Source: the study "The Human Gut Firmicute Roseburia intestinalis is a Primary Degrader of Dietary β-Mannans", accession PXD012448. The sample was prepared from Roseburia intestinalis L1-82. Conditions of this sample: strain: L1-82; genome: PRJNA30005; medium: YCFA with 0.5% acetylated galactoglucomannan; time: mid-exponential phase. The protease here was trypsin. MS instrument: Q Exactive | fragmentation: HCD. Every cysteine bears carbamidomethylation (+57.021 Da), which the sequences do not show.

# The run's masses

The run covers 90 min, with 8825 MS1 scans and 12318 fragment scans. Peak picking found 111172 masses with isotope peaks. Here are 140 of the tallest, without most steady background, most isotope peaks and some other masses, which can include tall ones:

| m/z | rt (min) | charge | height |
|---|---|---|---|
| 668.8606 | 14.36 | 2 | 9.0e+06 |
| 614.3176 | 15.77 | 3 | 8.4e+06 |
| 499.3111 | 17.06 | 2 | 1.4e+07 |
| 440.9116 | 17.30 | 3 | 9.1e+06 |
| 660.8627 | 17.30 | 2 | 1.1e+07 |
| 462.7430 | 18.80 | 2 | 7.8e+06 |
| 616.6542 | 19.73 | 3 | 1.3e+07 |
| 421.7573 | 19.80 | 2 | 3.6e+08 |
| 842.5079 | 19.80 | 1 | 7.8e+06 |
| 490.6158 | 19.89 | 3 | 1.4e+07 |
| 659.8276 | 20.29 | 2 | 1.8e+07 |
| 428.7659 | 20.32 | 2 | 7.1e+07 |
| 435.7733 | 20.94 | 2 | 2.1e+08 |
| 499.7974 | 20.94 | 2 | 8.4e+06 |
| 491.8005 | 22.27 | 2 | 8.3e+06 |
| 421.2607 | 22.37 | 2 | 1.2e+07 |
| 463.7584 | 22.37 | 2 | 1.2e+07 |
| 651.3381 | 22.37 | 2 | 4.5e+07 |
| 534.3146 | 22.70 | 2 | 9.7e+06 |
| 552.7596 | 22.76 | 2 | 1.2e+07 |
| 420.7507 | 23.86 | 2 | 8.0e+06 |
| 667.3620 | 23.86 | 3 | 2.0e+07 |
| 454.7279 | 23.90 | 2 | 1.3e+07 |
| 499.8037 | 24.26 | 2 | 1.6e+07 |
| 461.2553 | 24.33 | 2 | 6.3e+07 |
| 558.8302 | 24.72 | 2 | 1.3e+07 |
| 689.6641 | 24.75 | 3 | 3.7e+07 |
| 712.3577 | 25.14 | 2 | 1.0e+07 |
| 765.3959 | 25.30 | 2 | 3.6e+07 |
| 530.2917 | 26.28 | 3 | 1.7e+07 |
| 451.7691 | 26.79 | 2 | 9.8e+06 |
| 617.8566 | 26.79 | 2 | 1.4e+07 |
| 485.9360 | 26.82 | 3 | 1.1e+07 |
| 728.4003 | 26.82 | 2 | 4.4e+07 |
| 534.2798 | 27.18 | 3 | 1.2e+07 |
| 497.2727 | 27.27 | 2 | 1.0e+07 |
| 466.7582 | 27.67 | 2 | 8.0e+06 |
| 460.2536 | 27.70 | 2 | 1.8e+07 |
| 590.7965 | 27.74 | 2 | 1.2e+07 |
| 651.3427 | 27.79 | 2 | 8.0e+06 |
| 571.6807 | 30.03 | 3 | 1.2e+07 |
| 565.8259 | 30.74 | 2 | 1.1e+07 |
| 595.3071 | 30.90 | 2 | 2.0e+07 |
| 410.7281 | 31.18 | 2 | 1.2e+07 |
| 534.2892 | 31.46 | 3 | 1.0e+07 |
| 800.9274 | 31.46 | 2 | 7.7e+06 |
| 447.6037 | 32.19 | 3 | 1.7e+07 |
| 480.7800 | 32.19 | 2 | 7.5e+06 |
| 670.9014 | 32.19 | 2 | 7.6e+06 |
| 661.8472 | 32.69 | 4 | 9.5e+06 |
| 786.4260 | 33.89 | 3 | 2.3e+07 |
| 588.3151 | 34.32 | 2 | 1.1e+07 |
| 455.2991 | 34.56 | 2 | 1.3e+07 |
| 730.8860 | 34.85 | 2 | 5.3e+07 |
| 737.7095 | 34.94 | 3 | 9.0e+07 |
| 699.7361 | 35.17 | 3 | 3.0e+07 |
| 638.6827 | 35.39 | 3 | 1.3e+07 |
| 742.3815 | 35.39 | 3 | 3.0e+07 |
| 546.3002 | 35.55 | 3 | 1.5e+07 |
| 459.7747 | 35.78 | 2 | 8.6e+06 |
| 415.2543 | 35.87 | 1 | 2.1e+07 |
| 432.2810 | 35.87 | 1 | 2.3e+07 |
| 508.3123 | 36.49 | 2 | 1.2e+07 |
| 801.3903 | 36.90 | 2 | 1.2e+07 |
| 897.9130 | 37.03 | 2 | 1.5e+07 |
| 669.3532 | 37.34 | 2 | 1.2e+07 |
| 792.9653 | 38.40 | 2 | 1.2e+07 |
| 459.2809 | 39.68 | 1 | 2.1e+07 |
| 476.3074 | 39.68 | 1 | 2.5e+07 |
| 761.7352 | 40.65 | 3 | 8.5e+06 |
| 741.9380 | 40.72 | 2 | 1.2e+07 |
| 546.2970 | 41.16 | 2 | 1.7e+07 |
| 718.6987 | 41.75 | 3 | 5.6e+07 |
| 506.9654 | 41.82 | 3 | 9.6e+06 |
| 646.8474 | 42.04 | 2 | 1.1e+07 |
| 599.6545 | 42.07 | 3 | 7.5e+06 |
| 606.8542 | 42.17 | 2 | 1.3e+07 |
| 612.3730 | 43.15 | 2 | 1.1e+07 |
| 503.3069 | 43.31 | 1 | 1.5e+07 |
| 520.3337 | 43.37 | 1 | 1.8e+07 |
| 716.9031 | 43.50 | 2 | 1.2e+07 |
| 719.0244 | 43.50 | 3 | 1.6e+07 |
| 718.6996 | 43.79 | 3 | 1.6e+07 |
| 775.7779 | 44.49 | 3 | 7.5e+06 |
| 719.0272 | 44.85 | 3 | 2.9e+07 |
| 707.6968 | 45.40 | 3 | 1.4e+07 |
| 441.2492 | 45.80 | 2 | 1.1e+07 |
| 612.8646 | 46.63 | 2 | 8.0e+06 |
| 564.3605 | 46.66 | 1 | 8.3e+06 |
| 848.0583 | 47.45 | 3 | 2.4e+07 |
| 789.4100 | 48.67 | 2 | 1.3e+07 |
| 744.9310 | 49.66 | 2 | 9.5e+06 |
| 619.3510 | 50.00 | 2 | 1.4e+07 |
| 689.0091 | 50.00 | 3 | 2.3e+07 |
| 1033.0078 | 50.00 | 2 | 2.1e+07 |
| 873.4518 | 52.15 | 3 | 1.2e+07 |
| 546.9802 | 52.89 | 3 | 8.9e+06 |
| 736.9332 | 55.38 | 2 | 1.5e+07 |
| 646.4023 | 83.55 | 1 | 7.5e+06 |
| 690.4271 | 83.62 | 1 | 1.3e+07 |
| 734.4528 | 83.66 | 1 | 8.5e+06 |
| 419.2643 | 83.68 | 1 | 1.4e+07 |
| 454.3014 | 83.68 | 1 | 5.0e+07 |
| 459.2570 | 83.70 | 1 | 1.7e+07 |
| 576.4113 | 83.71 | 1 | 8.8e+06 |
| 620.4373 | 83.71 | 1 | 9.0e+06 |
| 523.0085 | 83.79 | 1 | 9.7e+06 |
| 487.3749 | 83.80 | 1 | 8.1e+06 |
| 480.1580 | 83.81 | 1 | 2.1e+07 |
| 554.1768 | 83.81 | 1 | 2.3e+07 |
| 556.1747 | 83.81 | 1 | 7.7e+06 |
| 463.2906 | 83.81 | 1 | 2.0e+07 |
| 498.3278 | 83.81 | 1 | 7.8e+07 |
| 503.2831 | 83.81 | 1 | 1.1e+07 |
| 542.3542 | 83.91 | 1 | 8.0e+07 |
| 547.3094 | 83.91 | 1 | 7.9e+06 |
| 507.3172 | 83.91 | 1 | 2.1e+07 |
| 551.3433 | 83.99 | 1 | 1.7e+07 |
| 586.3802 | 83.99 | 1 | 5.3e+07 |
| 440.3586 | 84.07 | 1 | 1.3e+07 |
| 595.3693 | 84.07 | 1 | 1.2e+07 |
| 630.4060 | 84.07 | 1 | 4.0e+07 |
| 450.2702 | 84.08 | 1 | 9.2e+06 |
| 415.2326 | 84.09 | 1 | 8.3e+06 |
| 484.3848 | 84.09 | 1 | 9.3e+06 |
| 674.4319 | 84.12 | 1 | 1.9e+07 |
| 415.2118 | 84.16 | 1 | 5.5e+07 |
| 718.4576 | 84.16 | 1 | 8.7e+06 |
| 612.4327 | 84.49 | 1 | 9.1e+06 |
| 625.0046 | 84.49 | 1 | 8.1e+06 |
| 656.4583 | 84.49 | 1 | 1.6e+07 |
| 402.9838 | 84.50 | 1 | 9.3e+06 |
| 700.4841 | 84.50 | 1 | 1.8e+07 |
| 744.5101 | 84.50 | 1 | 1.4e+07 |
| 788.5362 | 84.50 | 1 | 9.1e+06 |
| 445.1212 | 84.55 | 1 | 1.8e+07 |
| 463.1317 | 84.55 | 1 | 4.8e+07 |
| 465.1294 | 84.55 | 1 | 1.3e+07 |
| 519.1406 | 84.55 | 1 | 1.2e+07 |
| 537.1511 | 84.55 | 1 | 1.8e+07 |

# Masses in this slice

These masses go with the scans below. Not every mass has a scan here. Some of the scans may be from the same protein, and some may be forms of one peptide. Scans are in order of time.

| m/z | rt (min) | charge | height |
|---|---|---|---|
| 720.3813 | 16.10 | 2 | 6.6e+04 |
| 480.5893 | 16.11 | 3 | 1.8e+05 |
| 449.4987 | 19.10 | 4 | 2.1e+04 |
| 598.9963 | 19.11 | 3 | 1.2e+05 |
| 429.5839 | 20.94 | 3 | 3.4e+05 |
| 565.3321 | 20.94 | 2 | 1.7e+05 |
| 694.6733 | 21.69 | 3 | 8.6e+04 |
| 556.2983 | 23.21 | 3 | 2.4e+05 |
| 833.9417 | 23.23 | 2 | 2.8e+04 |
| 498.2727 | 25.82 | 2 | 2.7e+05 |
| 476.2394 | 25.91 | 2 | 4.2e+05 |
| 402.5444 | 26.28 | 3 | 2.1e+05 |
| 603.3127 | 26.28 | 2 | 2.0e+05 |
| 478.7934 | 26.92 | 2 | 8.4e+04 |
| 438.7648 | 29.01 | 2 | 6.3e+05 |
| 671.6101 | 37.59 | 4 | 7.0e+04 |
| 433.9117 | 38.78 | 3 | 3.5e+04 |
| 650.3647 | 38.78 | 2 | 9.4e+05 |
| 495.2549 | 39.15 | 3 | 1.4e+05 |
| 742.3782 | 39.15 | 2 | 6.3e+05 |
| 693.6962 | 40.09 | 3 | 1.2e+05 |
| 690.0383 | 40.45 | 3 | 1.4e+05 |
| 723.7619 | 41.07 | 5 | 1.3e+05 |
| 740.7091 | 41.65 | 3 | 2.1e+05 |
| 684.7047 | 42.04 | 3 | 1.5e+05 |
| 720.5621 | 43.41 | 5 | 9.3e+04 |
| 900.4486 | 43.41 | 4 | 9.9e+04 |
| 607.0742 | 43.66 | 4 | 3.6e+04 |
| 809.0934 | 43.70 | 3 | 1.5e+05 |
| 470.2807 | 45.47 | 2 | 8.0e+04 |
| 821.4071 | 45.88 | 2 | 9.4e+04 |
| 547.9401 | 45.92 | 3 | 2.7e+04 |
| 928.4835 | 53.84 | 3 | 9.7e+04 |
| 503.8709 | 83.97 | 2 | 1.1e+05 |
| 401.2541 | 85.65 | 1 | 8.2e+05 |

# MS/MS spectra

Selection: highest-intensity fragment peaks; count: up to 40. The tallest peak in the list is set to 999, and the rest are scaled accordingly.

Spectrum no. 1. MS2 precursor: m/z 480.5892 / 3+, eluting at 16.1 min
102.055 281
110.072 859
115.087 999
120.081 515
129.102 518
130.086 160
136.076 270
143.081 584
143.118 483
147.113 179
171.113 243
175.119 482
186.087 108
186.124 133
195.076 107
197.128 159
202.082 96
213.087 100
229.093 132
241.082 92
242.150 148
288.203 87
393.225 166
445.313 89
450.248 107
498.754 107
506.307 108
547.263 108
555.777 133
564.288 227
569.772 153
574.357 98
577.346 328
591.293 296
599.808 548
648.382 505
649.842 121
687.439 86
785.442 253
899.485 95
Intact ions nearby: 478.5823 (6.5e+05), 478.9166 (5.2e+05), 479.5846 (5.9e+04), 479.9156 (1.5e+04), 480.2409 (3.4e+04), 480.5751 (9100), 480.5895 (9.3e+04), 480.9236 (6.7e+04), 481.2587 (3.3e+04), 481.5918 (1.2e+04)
Interpreted peaks:
175.12,y1
288.20,y2
506.31,y4
577.35,y5
648.38,y6
785.44,y7
393.23,y7(2+)
899.49,y8
450.25,y8(2+)
564.29,y10(2+)
599.81,y11(2+)
143.08,b2
242.15,b3
498.75,y9-NH3(2+)
555.78,y10-NH3(2+)
591.29,y11-NH3(2+)
115.09,a2
143.12,internal AV-CO
171.11,internal AV
186.09,internal AN
229.09,internal NN
110.07,imm(H)
120.08,imm(F)
Putative peptide: AAVANNNHAAAFIR - firm, 99%
Protein: N-acetylmuramoyl-L-alanine amidase LytC (lytC_1, A0AAQ2U8M6)

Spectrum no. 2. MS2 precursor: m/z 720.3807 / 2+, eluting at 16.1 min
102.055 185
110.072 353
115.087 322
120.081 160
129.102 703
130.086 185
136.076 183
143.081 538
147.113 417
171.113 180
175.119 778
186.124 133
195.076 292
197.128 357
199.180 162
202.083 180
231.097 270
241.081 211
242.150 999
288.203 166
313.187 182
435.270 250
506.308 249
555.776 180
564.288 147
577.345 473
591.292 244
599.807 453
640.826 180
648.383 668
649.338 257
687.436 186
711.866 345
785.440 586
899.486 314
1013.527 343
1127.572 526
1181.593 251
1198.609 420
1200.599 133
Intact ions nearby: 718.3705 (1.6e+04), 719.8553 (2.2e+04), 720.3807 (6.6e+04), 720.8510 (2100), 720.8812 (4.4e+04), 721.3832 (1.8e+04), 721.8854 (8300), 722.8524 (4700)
Same neutral mass as scan 1, at another charge and at about the same time. Shared peaks include that scan's y2, y4, y5, y6, y7, y8, y10(2+) and y11(2+).
Interpreted peaks:
175.12,y1
288.20,y2
435.27,y3
506.31,y4
577.35,y5
648.38,y6
785.44,y7
899.49,y8
1013.53,y9
1127.57,y10
564.29,y10(2+)
1198.61,y11
599.81,y11(2+)
649.34,y12(2+)
143.08,b2
242.15,b3
313.19,b4
555.78,y10-NH3(2+)
591.29,y11-NH3(2+)
640.83,y12-NH3(2+)
115.09,a2
711.87,precursor-NH3(2+)
171.11,internal AV
110.07,imm(H)
120.08,imm(F)
Putative peptide: AAVANNNHAAAFIR - firm, 99%
Protein: N-acetylmuramoyl-L-alanine amidase LytC (lytC_1, A0AAQ2U8M6)

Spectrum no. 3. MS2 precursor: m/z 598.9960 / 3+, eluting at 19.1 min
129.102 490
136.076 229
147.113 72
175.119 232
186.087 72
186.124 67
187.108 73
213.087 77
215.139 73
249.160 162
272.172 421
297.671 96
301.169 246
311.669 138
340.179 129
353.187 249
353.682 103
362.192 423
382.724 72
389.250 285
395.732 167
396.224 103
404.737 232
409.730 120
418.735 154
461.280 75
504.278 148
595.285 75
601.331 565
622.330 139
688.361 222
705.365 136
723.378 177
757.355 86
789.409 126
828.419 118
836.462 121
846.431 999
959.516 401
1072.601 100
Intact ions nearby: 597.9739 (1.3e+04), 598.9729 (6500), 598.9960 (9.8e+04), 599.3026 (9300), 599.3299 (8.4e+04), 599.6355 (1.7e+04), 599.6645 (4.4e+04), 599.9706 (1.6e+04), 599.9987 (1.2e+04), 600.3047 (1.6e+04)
Interpreted peaks:
175.12,y1
389.25,y3
504.28,y4
601.33,y5
301.17,y5(2+)
688.36,y6
789.41,y7
846.43,y8
959.52,y9
1072.60,y10
622.33,b5
311.67,b5(2+)
723.38,b6
362.19,b6(2+)
836.46,b7
418.74,b7(2+)
186.12,y3-H2O(2+)
828.42,y8-H2O
705.37,b6-H2O
353.19,b6-H2O(2+)
353.68,b6-NH3(2+)
409.73,b7-H2O(2+)
213.09,internal PD
215.14,internal TL
Putative peptide: KINEHTLIGTSPDITR - firm, 99%
Protein: HPr kinase/phosphorylase (hprK, C7G5E5)

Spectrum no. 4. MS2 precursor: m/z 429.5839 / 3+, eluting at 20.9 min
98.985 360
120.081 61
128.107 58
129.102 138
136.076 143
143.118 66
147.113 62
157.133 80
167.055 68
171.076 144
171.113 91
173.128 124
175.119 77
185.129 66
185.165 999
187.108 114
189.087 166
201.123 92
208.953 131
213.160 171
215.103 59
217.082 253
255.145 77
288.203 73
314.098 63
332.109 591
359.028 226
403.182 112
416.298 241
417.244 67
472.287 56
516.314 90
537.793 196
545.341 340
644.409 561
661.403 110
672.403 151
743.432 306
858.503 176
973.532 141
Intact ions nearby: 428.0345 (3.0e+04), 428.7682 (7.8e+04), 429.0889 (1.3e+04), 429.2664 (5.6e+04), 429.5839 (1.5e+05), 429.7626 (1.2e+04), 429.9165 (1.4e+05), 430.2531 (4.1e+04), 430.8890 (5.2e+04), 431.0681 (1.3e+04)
Interpreted peaks:
147.11,y1
416.30,y3
545.34,y4
644.41,y5
858.50,y7
973.53,y8
537.79,y9(2+)
213.16,b2
129.10,y1-H2O
185.17,a2
173.13,internal VT-CO
187.11,internal DV-CO
189.09,internal TD-CO
201.12,internal VT
215.10,internal DV
217.08,internal TD
314.10,internal TDD-H2O
332.11,internal TDD
Putative peptide: LVTDDVVEIRK - firm, 99%
Protein: HPr kinase/phosphorylase (hprK, C7G5E5)

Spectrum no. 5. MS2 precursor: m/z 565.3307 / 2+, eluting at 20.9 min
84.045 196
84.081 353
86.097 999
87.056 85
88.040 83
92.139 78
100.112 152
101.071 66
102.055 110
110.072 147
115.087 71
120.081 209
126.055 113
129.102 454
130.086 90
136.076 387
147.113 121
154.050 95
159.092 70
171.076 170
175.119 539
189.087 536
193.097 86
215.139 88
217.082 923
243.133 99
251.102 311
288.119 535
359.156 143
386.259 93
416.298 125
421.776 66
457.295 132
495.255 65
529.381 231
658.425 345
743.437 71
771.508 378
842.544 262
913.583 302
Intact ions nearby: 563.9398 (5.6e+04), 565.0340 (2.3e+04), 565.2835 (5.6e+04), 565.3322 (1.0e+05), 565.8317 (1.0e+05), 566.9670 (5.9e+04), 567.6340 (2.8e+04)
Interpreted peaks:
175.12,y1
416.30,y3
529.38,y4
658.43,y5
771.51,y6
386.26,y6(2+)
842.54,y7
421.78,y7(2+)
913.58,y8
457.30,y8(2+)
217.08,b2
288.12,b3
359.16,b4
189.09,a2
215.14,internal LE-CO
243.13,internal LE
84.05,imm(E-H2O)
84.08,imm(K-NH3)
86.10,imm(L/I)
102.06,imm(E)
Putative peptide: SEAALELIKR - firm, 99%
Protein: HPr kinase/phosphorylase (hprK, C7G5E5)

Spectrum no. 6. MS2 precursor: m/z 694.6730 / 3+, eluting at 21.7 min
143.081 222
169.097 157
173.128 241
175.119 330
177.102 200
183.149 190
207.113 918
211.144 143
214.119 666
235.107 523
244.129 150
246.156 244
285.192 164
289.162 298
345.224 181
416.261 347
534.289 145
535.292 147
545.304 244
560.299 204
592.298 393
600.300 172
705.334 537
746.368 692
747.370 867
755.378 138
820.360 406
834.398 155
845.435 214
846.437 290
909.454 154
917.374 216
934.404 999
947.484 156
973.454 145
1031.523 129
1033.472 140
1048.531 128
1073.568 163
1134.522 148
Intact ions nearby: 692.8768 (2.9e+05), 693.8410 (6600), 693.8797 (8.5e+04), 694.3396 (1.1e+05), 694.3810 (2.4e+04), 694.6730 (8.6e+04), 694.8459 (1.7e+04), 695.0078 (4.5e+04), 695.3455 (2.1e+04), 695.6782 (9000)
Interpreted peaks:
175.12,y1
246.16,y2
345.22,y3
416.26,y4
545.30,y5
705.33,y6
820.36,y7
934.40,y8
1033.47,y9
1134.52,y10
235.11,b2
834.40,b8
947.48,b9
1048.53,b10
917.37,y8-NH3
207.11,a2
214.12,internal VN
244.13,internal DK
Putative peptide: AYIDKEGGITVNDCEAVAR isolated at M+1 - firm, 99%
Protein: Ribosome maturation factor RimP (rimP, A0AAQ2Z7G6)

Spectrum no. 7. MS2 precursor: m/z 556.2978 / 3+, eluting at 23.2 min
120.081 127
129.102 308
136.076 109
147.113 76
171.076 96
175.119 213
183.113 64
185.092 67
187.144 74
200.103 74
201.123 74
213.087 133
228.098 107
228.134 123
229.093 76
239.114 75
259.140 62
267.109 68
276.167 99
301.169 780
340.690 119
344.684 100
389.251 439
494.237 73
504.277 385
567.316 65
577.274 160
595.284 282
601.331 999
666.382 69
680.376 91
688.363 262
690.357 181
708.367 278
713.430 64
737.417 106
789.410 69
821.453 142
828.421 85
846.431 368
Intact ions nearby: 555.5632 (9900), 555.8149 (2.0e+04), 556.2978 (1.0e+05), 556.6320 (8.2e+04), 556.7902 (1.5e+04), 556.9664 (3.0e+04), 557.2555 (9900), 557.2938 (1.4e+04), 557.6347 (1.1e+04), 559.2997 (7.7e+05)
Against scan 3, the neutral mass is about 128.09 Da lighter. Shared peaks include that scan's y1, y3, y4, y5, y5(2+), y6, y7 and y8. Shifted by that mass: that scan's b5 to 494.24 (b4 here), b6 to 595.28 (b5 here), b7 to 708.37 (b6 here).
Interpreted peaks:
175.12,y1
276.17,y2
389.25,y3
504.28,y4
601.33,y5
301.17,y5(2+)
688.36,y6
344.68,y6(2+)
789.41,y7
846.43,y8
228.13,b2
494.24,b4
595.28,b5
708.37,b6
821.45,b7
259.14,y2-NH3
828.42,y8-H2O
577.27,b5-H2O
690.36,b6-H2O
680.38,a6
185.09,internal SP
213.09,internal PD
239.11,internal HT
267.11,internal EH
Putative peptide: INEHTLIGTSPDITR - firm, 99%
Protein: HPr kinase/phosphorylase (hprK, C7G5E5)

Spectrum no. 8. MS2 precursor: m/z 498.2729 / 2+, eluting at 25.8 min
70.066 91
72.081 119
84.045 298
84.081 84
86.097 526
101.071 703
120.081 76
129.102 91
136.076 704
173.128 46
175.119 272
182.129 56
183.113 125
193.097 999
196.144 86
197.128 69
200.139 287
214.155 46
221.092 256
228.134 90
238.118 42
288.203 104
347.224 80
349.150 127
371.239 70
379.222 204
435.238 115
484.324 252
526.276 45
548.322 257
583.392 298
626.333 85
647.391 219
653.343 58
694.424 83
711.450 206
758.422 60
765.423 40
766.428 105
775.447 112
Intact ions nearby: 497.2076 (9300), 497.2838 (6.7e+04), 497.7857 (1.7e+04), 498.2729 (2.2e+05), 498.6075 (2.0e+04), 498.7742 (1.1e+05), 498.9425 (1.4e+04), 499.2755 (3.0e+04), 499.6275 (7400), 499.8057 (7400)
Interpreted peaks:
175.12,y1
288.20,y2
435.24,y3
548.32,y4
647.39,y5
775.45,y6
221.09,b2
349.15,b3
371.24,y3-CH4SO
484.32,y4-CH4SO
583.39,y5-CH4SO
711.45,y6-CH4SO
758.42,y6-NH3
193.10,a2
200.14,internal QV-CO
228.13,internal QV
72.08,imm(V)
84.05,imm(Q-NH3)
86.10,imm(L/I)
101.07,imm(Q)
136.08,imm(Y)
Putative peptide: GYQVLM[+15.9949]IR - firm, 99%
Protein: N-acetylmuramoyl-L-alanine amidase LytC (lytC_1, A0AAQ2U8M6)

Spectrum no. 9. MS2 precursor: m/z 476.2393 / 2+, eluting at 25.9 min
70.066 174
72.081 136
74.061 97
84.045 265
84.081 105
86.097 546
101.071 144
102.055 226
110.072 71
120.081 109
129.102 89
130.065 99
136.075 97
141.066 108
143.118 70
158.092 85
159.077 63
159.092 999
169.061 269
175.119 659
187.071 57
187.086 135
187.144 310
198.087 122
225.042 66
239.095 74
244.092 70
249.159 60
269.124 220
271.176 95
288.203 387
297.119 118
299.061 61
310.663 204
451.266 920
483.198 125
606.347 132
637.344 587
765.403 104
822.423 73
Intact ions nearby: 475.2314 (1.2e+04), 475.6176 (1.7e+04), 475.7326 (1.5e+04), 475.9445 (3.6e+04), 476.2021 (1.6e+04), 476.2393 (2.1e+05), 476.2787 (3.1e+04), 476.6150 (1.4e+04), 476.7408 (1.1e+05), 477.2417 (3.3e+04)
Interpreted peaks:
175.12,y1
288.20,y2
451.27,y3
637.34,y4
765.40,y6
822.42,y7
187.07,b2
244.09,b3
158.09,y1-NH3
271.18,y2-NH3
310.66,y4-NH3(2+)
169.06,b2-H2O
297.12,b4-H2O
483.20,b5-H2O
102.06,a1
159.08,a2
84.05,imm(E-H2O)
86.10,imm(L/I)
136.08,imm(Y)
159.09,imm(W)
Putative peptide: EGGAWYLR - firm, 99%
Protein: Ribosome maturation factor RimP (rimP, A0AAQ2Z7G6)

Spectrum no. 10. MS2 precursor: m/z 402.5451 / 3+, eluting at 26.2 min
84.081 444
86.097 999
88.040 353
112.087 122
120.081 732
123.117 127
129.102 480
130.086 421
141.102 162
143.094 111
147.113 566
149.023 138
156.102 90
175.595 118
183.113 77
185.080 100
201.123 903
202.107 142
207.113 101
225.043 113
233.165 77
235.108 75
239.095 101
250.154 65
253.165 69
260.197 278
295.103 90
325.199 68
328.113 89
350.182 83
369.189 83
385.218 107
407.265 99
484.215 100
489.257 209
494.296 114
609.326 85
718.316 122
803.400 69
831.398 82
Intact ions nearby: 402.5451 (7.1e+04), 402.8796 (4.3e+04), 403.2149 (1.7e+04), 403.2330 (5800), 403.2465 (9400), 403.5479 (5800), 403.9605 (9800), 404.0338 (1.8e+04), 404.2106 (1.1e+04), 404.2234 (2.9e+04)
Interpreted peaks:
147.11,y1
260.20,y2
407.27,y3
494.30,y4
609.33,y5
489.26,y8(2+)
385.22,b3
129.10,y1-H2O
130.09,y1-NH3
803.40,y7-H2O
88.04,a1
201.12,a2
207.11,internal SF-CO
235.11,internal SF
328.11,internal PDD
369.19,internal RPD
484.22,internal RPDD
84.08,imm(K-NH3)
86.10,imm(L/I)
112.09,imm(R-NH3)
120.08,imm(F)
Putative peptide: DLRPDDSFLK - firm, 99%
Protein: HPr kinase/phosphorylase (hprK, C7G5E5)

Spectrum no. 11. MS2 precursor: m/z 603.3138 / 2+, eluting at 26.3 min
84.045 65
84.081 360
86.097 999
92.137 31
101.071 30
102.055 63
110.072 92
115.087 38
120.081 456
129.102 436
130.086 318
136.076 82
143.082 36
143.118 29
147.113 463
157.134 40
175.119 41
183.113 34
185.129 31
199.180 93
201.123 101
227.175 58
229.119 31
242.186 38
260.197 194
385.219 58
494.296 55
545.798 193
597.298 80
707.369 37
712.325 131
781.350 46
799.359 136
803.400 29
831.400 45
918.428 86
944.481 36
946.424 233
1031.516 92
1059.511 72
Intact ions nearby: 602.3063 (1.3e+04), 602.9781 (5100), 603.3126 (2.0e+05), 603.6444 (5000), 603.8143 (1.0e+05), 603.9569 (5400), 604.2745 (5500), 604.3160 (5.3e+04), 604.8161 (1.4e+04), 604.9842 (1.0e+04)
The same neutral mass as scan 10, at another charge and at about the same time. The peaks in common include scan 10's b3, y1, y2 and y4.
Interpreted peaks:
147.11,y1
260.20,y2
494.30,y4
545.80,y9(2+)
229.12,b2
385.22,b3
597.30,b5
712.33,b6
799.36,b7
946.42,b8
1059.51,b9
129.10,y1-H2O
130.09,y1-NH3
242.19,y2-H2O
803.40,y7-H2O
781.35,b7-H2O
201.12,a2
918.43,a8
1031.52,a9
84.08,imm(K-NH3)
86.10,imm(L/I)
120.08,imm(F)
Putative peptide: DLRPDDSFLK - firm, 99%
Protein: HPr kinase/phosphorylase (hprK, C7G5E5)

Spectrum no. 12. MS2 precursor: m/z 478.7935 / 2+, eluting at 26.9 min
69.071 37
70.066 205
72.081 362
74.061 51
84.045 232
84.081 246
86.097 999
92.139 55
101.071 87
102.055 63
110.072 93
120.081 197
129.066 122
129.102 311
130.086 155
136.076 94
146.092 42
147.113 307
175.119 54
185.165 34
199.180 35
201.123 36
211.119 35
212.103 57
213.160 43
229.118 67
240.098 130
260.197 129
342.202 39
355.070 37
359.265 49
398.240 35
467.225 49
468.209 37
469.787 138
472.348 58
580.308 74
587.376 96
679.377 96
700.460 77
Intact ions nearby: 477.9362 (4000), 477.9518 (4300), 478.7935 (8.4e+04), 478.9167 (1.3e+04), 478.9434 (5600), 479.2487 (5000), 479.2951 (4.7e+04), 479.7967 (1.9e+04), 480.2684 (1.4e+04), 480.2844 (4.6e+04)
Interpreted peaks:
147.11,y1
260.20,y2
359.27,y3
472.35,y4
587.38,y5
700.46,y6
129.10,y1-H2O
130.09,y1-NH3
240.10,b2-NH3
467.23,b4-H2O
468.21,b4-NH3
580.31,b5-H2O
679.38,b6-H2O
101.07,a1
469.79,precursor-H2O(2+)
185.17,internal LV-CO
201.12,internal ID-CO
213.16,internal LV
229.12,internal ID
342.20,internal IDL
72.08,imm(V)
84.05,imm(Q-NH3)
84.08,imm(K-NH3)
86.10,imm(L/I)
Putative peptide: QQIDLVIK - firm, 99%
Protein: HPr kinase/phosphorylase (hprK, C7G5E5)

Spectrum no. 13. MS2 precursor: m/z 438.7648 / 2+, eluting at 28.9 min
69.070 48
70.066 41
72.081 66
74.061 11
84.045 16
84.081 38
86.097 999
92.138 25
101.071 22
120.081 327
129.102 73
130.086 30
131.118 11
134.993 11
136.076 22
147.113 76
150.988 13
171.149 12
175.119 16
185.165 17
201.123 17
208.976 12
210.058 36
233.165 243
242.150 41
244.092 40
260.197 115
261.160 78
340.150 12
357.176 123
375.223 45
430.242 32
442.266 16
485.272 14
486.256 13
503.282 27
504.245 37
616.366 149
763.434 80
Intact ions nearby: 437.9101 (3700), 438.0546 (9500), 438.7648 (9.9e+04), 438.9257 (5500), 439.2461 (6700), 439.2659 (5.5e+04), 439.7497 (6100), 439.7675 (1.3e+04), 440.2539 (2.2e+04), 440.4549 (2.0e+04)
Interpreted peaks:
147.11,y1
260.20,y2
763.43,y6
242.15,b2
357.18,b3
504.25,b4
129.10,y1-H2O
130.09,y1-NH3
340.15,b3-NH3
233.17,internal FL-CO
244.09,internal QD
261.16,internal FL
84.05,imm(Q-NH3)
84.08,imm(K-NH3)
86.10,imm(L/I)
101.07,imm(Q)
120.08,imm(F)
Putative peptide: LQDFLLK - tentative, 45%; or LQDFLIK - tentative, 45%
Mass alone cannot separate the I and L versions.
Protein: Uncharacterized protein (ROSINTL182_06436, C7G959)

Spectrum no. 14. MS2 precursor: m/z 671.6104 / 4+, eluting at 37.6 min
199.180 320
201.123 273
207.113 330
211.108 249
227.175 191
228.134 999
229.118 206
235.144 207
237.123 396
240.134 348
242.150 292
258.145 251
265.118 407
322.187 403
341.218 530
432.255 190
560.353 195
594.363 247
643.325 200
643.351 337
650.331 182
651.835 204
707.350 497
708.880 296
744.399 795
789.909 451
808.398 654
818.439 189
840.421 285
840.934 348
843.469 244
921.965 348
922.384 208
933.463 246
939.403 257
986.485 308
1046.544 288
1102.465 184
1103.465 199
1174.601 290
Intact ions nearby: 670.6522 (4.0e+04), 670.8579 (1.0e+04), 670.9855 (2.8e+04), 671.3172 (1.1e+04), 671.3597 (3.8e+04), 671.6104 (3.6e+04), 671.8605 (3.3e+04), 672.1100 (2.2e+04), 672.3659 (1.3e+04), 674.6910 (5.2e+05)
Interpreted peaks:
432.26,y3
560.35,y4
818.44,y6
933.46,y7
1046.54,y8
1174.60,y9
651.84,y10(2+)
789.91,y12(2+)
921.97,y14(2+)
986.49,y15(2+)
228.13,b2
341.22,b3
258.15,y2-H2O
643.33,y10-NH3(2+)
211.11,b2-NH3
594.36,b6-H2O
199.18,internal II-CO
201.12,internal TV
227.18,internal II
229.12,internal VE
237.12,internal YT-CO
242.15,internal QI
265.12,internal YT
Putative peptide: VQIIGTVEYTYLQQLDEEKREK isolated at M+1 - firm, 99%
Protein: HPr kinase/phosphorylase (hprK, C7G5E5)

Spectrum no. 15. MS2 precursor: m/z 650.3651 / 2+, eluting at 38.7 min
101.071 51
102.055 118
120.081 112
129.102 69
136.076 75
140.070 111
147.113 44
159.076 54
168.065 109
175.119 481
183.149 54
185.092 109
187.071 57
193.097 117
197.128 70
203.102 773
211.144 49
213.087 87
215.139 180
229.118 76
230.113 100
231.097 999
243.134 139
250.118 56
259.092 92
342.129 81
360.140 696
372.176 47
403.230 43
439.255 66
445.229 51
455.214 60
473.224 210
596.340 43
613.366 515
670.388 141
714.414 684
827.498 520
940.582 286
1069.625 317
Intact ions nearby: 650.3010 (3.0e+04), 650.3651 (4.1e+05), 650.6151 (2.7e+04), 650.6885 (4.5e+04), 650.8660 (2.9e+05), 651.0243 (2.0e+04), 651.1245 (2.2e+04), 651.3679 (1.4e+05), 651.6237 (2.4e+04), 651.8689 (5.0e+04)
Interpreted peaks:
175.12,y1
403.23,y3
613.37,y5
714.41,y6
827.50,y7
940.58,y8
1069.63,y9
231.10,b2
360.14,b3
473.22,b4
596.34,y5-NH3
213.09,b2-H2O
342.13,b3-H2O
455.21,b4-H2O
203.10,a2
445.23,a4
183.15,internal PI-CO
197.13,internal IT-H2O
211.14,internal PI
215.14,internal IT
229.12,internal LD
243.13,internal EL
259.09,internal EE
372.18,internal EEL
439.26,internal PILD
102.06,imm(E)
Putative peptide: TEELITPILDR - firm, 99%
Protein: Ribosome maturation factor RimP (rimP, A0AAQ2Z7G6)

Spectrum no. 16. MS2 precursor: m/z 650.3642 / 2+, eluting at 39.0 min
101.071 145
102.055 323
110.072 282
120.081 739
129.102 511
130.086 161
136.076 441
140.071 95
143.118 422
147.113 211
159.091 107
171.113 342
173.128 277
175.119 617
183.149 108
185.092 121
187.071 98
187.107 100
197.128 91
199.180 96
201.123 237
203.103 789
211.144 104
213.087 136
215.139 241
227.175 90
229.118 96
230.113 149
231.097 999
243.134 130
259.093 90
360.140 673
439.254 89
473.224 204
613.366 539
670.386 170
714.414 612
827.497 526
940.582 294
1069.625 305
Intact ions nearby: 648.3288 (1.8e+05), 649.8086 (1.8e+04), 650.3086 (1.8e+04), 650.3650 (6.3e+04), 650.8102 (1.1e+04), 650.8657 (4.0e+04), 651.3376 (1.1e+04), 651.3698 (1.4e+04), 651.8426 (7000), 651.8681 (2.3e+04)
The same precursor as scan 15 and at about the same time. Recurring here: scan 15's b3, b4, y1, y5, y6, y7, y8 and y9.
Interpreted peaks:
175.12,y1
613.37,y5
714.41,y6
827.50,y7
940.58,y8
1069.63,y9
231.10,b2
360.14,b3
473.22,b4
213.09,b2-H2O
203.10,a2
183.15,internal PI-CO
197.13,internal IT-H2O
199.18,internal LI-CO
201.12,internal LD-CO
211.14,internal PI
215.14,internal IT
227.18,internal LI
229.12,internal LD
243.13,internal EL
259.09,internal EE
439.25,internal PILD
102.06,imm(E)
Putative peptide: TEELITPILDR - firm, 99%
Protein: Ribosome maturation factor RimP (rimP, A0AAQ2Z7G6)

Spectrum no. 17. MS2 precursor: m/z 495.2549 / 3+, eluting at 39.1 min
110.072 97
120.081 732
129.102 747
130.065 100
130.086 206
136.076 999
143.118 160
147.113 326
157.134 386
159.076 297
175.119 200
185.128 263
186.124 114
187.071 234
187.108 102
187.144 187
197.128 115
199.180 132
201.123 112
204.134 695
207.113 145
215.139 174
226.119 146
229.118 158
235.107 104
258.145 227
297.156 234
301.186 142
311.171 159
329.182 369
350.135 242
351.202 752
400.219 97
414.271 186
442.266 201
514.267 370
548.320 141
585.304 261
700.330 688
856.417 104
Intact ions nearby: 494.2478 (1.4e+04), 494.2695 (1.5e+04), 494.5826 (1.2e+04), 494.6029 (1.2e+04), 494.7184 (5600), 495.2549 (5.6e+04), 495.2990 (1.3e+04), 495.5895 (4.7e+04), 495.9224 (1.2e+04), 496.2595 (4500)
Interpreted peaks:
147.11,y1
204.13,y2
351.20,y3
514.27,y4
585.30,y5
700.33,y6
856.42,y8
185.13,b2
329.18,b4
442.27,b5
129.10,y1-H2O
130.09,y1-NH3
186.12,y2-H2O
187.11,y2-NH3
311.17,b4-H2O
157.13,a2
301.19,a4
414.27,a5
159.08,internal AS
187.07,internal AD
207.11,internal AY-CO
235.11,internal AY
258.15,internal SGI
350.14,internal DAY
120.08,imm(F)
136.08,imm(Y)
Putative peptide: IASGIADGVDAYFGK - firm, 99%
Protein: N-acetylmuramoyl-L-alanine amidase LytC (lytC_1, A0AAQ2U8M6)

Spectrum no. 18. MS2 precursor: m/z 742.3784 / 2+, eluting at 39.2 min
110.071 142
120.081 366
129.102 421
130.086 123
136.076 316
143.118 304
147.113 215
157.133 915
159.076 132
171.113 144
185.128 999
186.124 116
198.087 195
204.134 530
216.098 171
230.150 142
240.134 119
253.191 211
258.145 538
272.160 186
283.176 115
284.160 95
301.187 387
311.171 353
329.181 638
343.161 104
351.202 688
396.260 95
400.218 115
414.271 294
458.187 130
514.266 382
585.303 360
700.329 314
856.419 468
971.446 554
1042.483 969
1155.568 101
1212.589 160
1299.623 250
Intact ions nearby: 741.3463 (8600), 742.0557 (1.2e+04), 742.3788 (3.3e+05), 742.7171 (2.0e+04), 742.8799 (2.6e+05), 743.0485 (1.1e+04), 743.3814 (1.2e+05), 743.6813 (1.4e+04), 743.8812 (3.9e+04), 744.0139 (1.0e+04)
Same neutral mass as scan 17, in a different charge state and at about the same time. The peaks in common include scan 17's b4, y1, y2, y3, y4, y5, y6 and y8.
Interpreted peaks:
147.11,y1
204.13,y2
351.20,y3
514.27,y4
585.30,y5
700.33,y6
856.42,y8
971.45,y9
1042.48,y10
1155.57,y11
1212.59,y12
1299.62,y13
185.13,b2
272.16,b3
329.18,b4
129.10,y1-H2O
130.09,y1-NH3
186.12,y2-H2O
311.17,b4-H2O
157.13,a2
301.19,a4
143.12,internal GI-CO
159.08,internal AS
171.11,internal GI
198.09,internal ASG-H2O
216.10,internal ASG
240.13,internal SGI-H2O
258.15,internal SGI
343.16,internal ADGV
120.08,imm(F)
136.08,imm(Y)
Putative peptide: IASGIADGVDAYFGK - firm, 99%
Protein: N-acetylmuramoyl-L-alanine amidase LytC (lytC_1, A0AAQ2U8M6)

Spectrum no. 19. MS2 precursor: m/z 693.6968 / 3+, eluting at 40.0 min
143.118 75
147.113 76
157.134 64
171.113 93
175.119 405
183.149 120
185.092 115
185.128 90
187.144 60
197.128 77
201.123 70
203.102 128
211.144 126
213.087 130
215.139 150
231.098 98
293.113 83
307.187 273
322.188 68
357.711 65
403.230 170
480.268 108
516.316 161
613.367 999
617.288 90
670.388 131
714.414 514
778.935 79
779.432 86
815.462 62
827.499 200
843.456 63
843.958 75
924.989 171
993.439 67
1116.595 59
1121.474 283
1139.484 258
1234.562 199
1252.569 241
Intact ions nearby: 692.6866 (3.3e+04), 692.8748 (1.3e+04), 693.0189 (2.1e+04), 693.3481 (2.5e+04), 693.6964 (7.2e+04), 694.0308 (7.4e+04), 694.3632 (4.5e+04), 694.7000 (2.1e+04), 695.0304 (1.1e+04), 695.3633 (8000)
Relative to scan 15, this peptide measures about 779.35 Da heavier. The peaks in common include scan 15's y1, y3, y5, y6 and y7. Shifted by that mass: that scan's b3 to 1139.48 (b9 here), b4 to 1252.57 (b10 here).
Interpreted peaks:
175.12,y1
403.23,y3
516.32,y4
613.37,y5
307.19,y5(2+)
714.41,y6
357.71,y6(2+)
827.50,y7
778.94,y13(2+)
843.46,y14(2+)
924.99,y15(2+)
231.10,b2
1139.48,b9
1252.57,b10
213.09,b2-H2O
1121.47,b9-H2O
1234.56,b10-H2O
203.10,a2
183.15,internal PI-CO
187.14,internal IT-CO
197.13,internal IT-H2O
211.14,internal PI
215.14,internal IT
293.11,internal YE
779.43,y13(2+)+i
843.96,y14(2+)+i
Putative peptide: ETYETRTEELITPILDR - firm, 99%
Protein: Ribosome maturation factor RimP (rimP, A0AAQ2Z7G6)

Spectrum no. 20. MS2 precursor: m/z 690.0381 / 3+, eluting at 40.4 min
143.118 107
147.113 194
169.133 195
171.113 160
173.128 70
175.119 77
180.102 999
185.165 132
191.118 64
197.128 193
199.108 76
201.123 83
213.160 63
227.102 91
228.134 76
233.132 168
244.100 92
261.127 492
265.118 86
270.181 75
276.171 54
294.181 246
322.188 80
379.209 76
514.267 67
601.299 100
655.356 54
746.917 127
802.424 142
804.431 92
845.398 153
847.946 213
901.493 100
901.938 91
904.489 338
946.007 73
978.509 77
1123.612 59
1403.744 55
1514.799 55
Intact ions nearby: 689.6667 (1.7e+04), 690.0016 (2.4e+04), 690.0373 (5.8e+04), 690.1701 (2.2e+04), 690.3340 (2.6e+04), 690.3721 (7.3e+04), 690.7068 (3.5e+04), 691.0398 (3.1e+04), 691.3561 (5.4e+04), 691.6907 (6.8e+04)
Interpreted peaks:
147.11,y1
294.18,y2
514.27,y4
601.30,y5
1123.61,y10
746.92,y13(2+)
804.43,y14(2+)
847.95,y15(2+)
904.49,y16(2+)
261.13,b2
276.17,y2-H2O
197.13,b2-CH4SO
233.13,a2
Putative peptide: IM[+15.9949]ISDVNRPALQLSGYFK - firm, 99%
Protein: HPr kinase/phosphorylase (hprK, C7G5E5)

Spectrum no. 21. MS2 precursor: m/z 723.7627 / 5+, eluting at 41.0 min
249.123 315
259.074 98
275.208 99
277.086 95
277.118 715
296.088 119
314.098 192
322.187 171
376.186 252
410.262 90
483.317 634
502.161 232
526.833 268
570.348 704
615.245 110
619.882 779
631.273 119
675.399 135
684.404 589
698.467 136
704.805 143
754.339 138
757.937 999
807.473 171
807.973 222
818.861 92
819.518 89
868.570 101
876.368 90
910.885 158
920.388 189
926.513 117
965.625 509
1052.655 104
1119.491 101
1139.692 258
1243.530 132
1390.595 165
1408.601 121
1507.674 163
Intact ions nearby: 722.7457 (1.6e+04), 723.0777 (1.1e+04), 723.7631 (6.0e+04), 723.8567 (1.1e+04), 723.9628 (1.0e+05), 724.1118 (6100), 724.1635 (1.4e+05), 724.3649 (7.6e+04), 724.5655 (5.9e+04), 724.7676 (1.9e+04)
Interpreted peaks:
275.21,y2
698.47,y6
868.57,y8
965.63,y9
483.32,y9(2+)
1052.66,y10
526.83,y10(2+)
1139.69,y11
570.35,y11(2+)
619.88,y12(2+)
684.40,y13(2+)
757.94,y14(2+)
807.47,y15(2+)
277.09,b2
631.27,b10(2+)
1408.60,b11
704.81,b11(2+)
1507.67,b12
754.34,b12(2+)
818.86,b13(2+)
876.37,b14(2+)
675.40,y13-H2O(2+)
259.07,b2-H2O
502.16,b4-H2O
615.25,b5-H2O
1243.53,b10-H2O
1390.60,b11-H2O
910.89,b15-H2O(2+)
249.12,internal FE-CO
277.12,internal FE
376.19,internal FVE
807.97,y15(2+)+i
Putative peptide: EM[+15.9949]NEILDREDFVEDSYVFEVSSPGLGRPLKK - firm, 99%
Protein: Ribosome maturation factor RimP (rimP, A0AAQ2Z7G6)

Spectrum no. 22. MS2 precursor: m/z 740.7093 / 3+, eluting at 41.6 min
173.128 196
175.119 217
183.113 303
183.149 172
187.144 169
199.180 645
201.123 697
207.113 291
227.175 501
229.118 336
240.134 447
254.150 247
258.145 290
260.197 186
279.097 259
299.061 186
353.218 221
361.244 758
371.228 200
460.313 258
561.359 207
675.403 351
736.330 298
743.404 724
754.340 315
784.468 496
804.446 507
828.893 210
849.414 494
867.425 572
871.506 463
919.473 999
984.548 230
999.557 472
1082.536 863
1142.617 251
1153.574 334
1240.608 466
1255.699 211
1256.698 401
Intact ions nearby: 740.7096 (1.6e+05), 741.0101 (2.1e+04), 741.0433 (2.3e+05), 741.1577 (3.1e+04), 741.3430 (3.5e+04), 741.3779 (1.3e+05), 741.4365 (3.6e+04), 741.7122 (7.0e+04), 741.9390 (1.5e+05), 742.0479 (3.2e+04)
Interpreted peaks:
260.20,y2
361.24,y3
460.31,y4
561.36,y5
675.40,y6
804.45,y7
919.47,y8
1082.54,y9
1153.57,y10
1240.61,y11
258.15,b2
754.34,b6
867.43,b7
240.13,b2-H2O
736.33,b6-H2O
849.41,b7-H2O
173.13,internal LS-CO
183.11,internal LS-H2O
199.18,internal IL-CO
201.12,internal LS
227.18,internal IL
279.10,internal YD
371.23,internal GILS
Putative peptide: EKEFYGILSAYDENTVTIK - firm, 99%
Protein: Ribosome maturation factor RimP (rimP, A0AAQ2Z7G6)

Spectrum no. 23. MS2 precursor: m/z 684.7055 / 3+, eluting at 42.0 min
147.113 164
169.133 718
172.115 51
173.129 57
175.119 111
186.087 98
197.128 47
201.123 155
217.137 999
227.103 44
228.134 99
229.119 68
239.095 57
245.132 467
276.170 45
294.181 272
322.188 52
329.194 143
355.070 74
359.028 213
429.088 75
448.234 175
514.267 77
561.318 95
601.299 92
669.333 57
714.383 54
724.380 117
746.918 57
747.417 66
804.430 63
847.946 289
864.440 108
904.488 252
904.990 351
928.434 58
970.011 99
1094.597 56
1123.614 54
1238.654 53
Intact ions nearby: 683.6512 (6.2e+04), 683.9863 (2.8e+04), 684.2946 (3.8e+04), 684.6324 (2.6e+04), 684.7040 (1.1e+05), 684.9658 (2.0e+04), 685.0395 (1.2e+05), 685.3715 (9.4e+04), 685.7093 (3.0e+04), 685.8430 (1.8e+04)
Relative to scan 20, the neutral mass is about 16.00 Da lighter. Recurring here: scan 20's y2, y4, y5, y10, y13(2+), y14(2+), y15(2+) and y16(2+). Moved by the same mass: scan 20's b2 to 245.13.
Interpreted peaks:
147.11,y1
294.18,y2
514.27,y4
601.30,y5
714.38,y6
1123.61,y10
746.92,y13(2+)
804.43,y14(2+)
847.95,y15(2+)
904.49,y16(2+)
970.01,y17(2+)
245.13,b2
276.17,y2-H2O
217.14,a2
173.13,internal IS-CO
201.12,internal IS
747.42,y13(2+)+i
904.99,y16(2+)+i
Putative peptide: IMISDVNRPALQLSGYFK - firm, 99%
Protein: HPr kinase/phosphorylase (hprK, C7G5E5)

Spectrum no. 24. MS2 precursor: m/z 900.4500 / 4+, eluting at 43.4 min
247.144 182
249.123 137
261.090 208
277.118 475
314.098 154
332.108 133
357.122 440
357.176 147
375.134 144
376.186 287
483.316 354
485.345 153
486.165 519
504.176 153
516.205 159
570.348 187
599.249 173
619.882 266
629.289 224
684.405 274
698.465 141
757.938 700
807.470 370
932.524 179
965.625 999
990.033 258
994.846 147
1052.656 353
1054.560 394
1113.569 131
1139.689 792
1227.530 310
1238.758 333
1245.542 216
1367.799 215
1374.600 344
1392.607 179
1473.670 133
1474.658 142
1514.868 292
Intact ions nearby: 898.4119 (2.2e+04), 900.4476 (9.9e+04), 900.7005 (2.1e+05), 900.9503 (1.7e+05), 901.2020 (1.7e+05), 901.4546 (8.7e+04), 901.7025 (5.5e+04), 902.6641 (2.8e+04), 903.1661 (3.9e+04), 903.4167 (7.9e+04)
Compared with scan 21, the neutral mass is about 16.01 Da lighter. The peaks in common include scan 21's y9(2+), y10, y11, y11(2+), y12(2+), y13(2+), y14(2+) and y15(2+). Moved by the same mass: scan 21's b11 to 1392.61.
Interpreted peaks:
485.35,y4
698.47,y6
965.63,y9
483.32,y9(2+)
1052.66,y10
1139.69,y11
570.35,y11(2+)
1238.76,y12
619.88,y12(2+)
1367.80,y13
684.41,y13(2+)
1514.87,y14
757.94,y14(2+)
807.47,y15(2+)
932.52,y17(2+)
990.03,y18(2+)
1054.56,y19(2+)
994.85,y26(3+)
1113.57,y29(3+)
261.09,b2
375.13,b3
504.18,b4
1245.54,b10
1392.61,b11
357.12,b3-H2O
486.17,b4-H2O
599.25,b5-H2O
1227.53,b10-H2O
1374.60,b11-H2O
1473.67,b12-H2O
1474.66,b12-NH3
247.14,internal FV
249.12,internal FE-CO
277.12,internal FE
314.10,internal EDS-H2O
332.11,internal EDS
357.18,internal NEI
376.19,internal FVE
516.21,internal DRED
Putative peptide: EMNEILDREDFVEDSYVFEVSSPGLGRPLKK - firm, 99%
Protein: Ribosome maturation factor RimP (rimP, A0AAQ2Z7G6)

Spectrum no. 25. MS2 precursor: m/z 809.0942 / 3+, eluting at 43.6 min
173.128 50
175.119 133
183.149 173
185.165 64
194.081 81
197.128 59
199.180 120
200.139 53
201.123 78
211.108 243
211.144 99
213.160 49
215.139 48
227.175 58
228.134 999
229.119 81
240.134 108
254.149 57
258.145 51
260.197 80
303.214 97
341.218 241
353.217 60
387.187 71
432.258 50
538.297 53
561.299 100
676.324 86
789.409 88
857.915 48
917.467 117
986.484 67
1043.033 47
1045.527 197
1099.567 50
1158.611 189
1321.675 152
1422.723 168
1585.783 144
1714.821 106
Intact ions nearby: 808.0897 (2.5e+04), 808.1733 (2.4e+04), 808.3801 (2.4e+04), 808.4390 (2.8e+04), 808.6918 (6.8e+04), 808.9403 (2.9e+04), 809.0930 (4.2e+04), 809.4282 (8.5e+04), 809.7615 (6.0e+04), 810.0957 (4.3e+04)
Interpreted peaks:
175.12,y1
303.21,y2
432.26,y3
561.30,y4
676.32,y5
789.41,y6
917.47,y7
1045.53,y8
1158.61,y9
1321.68,y10
1422.72,y11
1585.78,y12
1714.82,y13
857.92,y13(2+)
986.48,y16(2+)
1043.03,y17(2+)
1099.57,y18(2+)
228.13,b2
341.22,b3
211.11,b2-NH3
200.14,a2
173.13,internal TV-CO
199.18,internal II-CO
201.12,internal TV
227.18,internal II
229.12,internal VE
240.13,internal EK-H2O
258.15,internal EK
387.19,internal EEK
Putative peptide: VQIIGTVEYTYLQQLDEEKR - firm, 99%
Protein: HPr kinase/phosphorylase (hprK, C7G5E5)

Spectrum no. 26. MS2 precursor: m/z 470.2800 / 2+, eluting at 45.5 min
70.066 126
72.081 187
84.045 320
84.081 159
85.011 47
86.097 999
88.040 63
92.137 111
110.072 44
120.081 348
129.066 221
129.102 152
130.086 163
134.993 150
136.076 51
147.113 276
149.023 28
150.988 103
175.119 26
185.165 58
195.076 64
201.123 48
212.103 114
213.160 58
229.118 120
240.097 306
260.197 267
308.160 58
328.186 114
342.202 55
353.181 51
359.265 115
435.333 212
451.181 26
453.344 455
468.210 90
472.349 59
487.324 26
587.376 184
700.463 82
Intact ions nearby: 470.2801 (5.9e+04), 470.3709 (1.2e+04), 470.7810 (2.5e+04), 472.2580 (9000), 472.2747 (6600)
Against scan 12, this peptide measures about 17.03 Da lighter. The peaks in common include that scan's y1, y2, y3, y4, y5 and y6.
Interpreted peaks:
147.11,y1
260.20,y2
359.27,y3
472.35,y4
587.38,y5
700.46,y6
240.10,b2
353.18,b3
468.21,b4
129.10,y1-H2O
130.09,y1-NH3
451.18,b4-NH3
84.05,a1
212.10,a2
185.17,internal LV-CO
201.12,internal ID-CO
213.16,internal LV
229.12,internal ID
328.19,internal DLV
342.20,internal IDL
72.08,imm(V)
84.08,imm(K-NH3)
86.10,imm(L/I)
88.04,imm(D)
Putative peptide: [-17.0265]-QQIDLVIK - firm, 99%
Protein: HPr kinase/phosphorylase (hprK, C7G5E5)

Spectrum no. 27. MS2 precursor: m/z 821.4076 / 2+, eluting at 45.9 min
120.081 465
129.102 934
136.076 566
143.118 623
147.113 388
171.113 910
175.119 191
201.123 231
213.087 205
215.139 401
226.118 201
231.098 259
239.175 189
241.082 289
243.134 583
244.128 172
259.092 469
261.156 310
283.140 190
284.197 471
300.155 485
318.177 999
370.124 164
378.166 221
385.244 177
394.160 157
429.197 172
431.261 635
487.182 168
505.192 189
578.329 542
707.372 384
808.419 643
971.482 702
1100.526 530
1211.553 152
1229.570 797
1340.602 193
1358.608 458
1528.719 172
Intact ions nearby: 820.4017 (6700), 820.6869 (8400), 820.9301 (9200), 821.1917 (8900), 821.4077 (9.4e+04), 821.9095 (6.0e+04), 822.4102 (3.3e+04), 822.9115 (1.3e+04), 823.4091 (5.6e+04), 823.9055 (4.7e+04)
Interpreted peaks:
147.11,y1
261.16,y2
318.18,y3
431.26,y4
578.33,y5
707.37,y6
808.42,y7
971.48,y8
1100.53,y9
1229.57,y10
1358.61,y11
1528.72,y13
171.11,b2
284.20,b3
1211.55,b10
129.10,y1-H2O
244.13,y2-NH3
1340.60,y11-H2O
143.12,a2
213.09,internal TE-H2O
215.14,internal LE-CO
231.10,internal TE
241.08,internal EE-H2O
243.13,internal LE
259.09,internal EE
300.16,internal GLE
378.17,internal TEF
394.16,internal EYT
429.20,internal GLEE
120.08,imm(F)
136.08,imm(Y)
Putative peptide: LGLEEEYTEFLGNK - firm, 99%
Protein: HPr kinase/phosphorylase (hprK, C7G5E5)

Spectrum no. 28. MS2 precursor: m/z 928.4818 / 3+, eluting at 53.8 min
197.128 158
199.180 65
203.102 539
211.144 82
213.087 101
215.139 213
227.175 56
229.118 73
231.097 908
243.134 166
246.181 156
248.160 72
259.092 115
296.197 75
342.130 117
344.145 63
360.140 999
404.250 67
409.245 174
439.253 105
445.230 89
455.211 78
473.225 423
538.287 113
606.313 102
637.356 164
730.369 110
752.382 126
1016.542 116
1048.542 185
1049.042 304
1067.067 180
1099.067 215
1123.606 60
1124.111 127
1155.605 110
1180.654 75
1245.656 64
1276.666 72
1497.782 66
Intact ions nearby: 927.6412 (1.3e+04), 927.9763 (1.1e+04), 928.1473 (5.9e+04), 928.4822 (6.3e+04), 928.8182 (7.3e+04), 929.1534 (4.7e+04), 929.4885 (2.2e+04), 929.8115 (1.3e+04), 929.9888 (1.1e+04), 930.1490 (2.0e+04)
Interpreted peaks:
246.18,y2
409.25,y3
538.29,y4
637.36,y5
752.38,y6
1048.54,y17(2+)
1099.07,y18(2+)
1155.61,y19(2+)
1276.67,y21(2+)
231.10,b2
360.14,b3
473.23,b4
1016.54,y17-CH4SO(2+)
1067.07,y18-CH4SO(2+)
1123.61,y19-CH4SO(2+)
213.09,b2-H2O
342.13,b3-H2O
455.21,b4-H2O
203.10,a2
445.23,a4
197.13,internal IT-H2O
199.18,internal LI-CO
211.14,internal PI
215.14,internal IT
227.18,internal LI
229.12,internal LD
243.13,internal EL
259.09,internal EE
344.15,internal DVE
439.25,internal PILD
1049.04,y17(2+)+i
1124.11,y19-CH4SO(2+)+i
Putative peptide: TEELITPILDRM[+15.9949]NFELVDVEYVK isolated at M+1 - good, 90%
Protein: Ribosome maturation factor RimP (rimP, A0AAQ2Z7G6)

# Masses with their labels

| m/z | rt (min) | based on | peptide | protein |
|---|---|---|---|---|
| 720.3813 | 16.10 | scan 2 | AAVANNNHAAAFIR | N-acetylmuramoyl-L-alanine amidase LytC (A0AAQ2U8M6) |
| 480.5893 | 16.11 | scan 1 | AAVANNNHAAAFIR | N-acetylmuramoyl-L-alanine amidase LytC (A0AAQ2U8M6) |
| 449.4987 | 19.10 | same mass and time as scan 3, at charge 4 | KINEHTLIGTSPDITR | hprK |
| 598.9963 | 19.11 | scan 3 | KINEHTLIGTSPDITR | hprK |
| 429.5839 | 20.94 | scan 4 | LVTDDVVEIRK | hprK |
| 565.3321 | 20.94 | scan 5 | SEAALELIKR | hprK |
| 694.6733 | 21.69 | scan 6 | AYIDKEGGITVNDCEAVAR isolated at M+1 | rimP |
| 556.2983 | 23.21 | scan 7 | INEHTLIGTSPDITR | hprK |
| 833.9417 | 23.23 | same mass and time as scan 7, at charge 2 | INEHTLIGTSPDITR | hprK |
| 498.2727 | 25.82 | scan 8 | GYQVLM[+15.9949]IR | N-acetylmuramoyl-L-alanine amidase LytC (A0AAQ2U8M6) |
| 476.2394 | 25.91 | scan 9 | EGGAWYLR | rimP |
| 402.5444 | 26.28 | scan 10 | DLRPDDSFLK | hprK |
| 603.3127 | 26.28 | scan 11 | DLRPDDSFLK | hprK |
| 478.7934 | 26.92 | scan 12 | QQIDLVIK | hprK |
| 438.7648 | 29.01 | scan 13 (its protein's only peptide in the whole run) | LQDFLLK (I or L uncertain) | Uncharacterized protein (C7G959) (rests on one peptide) |
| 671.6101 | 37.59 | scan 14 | VQIIGTVEYTYLQQLDEEKREK isolated at M+1 | hprK |
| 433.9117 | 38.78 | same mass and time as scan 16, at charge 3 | TEELITPILDR | rimP |
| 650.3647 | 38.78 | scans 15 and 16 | TEELITPILDR | rimP |
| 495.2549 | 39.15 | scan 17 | IASGIADGVDAYFGK | N-acetylmuramoyl-L-alanine amidase LytC (A0AAQ2U8M6) |
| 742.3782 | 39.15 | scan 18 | IASGIADGVDAYFGK | N-acetylmuramoyl-L-alanine amidase LytC (A0AAQ2U8M6) |
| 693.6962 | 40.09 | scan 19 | ETYETRTEELITPILDR | rimP |
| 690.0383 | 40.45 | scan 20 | IM[+15.9949]ISDVNRPALQLSGYFK | hprK |
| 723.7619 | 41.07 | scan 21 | EM[+15.9949]NEILDREDFVEDSYVFEVSSPGLGRPLKK | rimP |
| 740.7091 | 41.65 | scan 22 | EKEFYGILSAYDENTVTIK | rimP |
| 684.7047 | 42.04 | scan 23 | IMISDVNRPALQLSGYFK | hprK |
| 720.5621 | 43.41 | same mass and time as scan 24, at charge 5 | EMNEILDREDFVEDSYVFEVSSPGLGRPLKK | rimP |
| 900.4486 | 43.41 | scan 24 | EMNEILDREDFVEDSYVFEVSSPGLGRPLKK | rimP |
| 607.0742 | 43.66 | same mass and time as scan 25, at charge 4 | VQIIGTVEYTYLQQLDEEKR | hprK |
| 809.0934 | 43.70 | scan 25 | VQIIGTVEYTYLQQLDEEKR | hprK |
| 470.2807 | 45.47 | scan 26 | [-17.0265]-QQIDLVIK | hprK |
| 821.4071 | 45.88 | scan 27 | LGLEEEYTEFLGNK | hprK |
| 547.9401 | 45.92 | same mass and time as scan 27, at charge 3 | LGLEEEYTEFLGNK | hprK |
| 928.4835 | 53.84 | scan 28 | TEELITPILDRM[+15.9949]NFELVDVEYVK isolated at M+1 | rimP |
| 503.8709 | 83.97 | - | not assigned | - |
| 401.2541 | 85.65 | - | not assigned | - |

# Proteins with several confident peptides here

- Scans 1, 2, 8, 17 and 18: 3 peptides of N-acetylmuramoyl-L-alanine amidase LytC (lytC_1, A0AAQ2U8M6). These scans cover residues 220-227, 240-253 and 350-364 of its 364 residues.
- Scans 3, 4, 5, 7, 10, 11, 12, 14, 20, 23, 25, 26 and 27: 10 peptides of HPr kinase/phosphorylase (hprK, C7G5E5). These scans cover residues 29-46, 53-74, 92-101, 161-170, 174-199, 225-232 and 245-258 of its 313 residues.
- Scans 6, 9, 15, 16, 19, 21, 22, 24 and 28: 7 peptides of Ribosome maturation factor RimP (rimP, A0AAQ2Z7G6). These scans cover residues 5-91 and 114-132 of its 155 residues.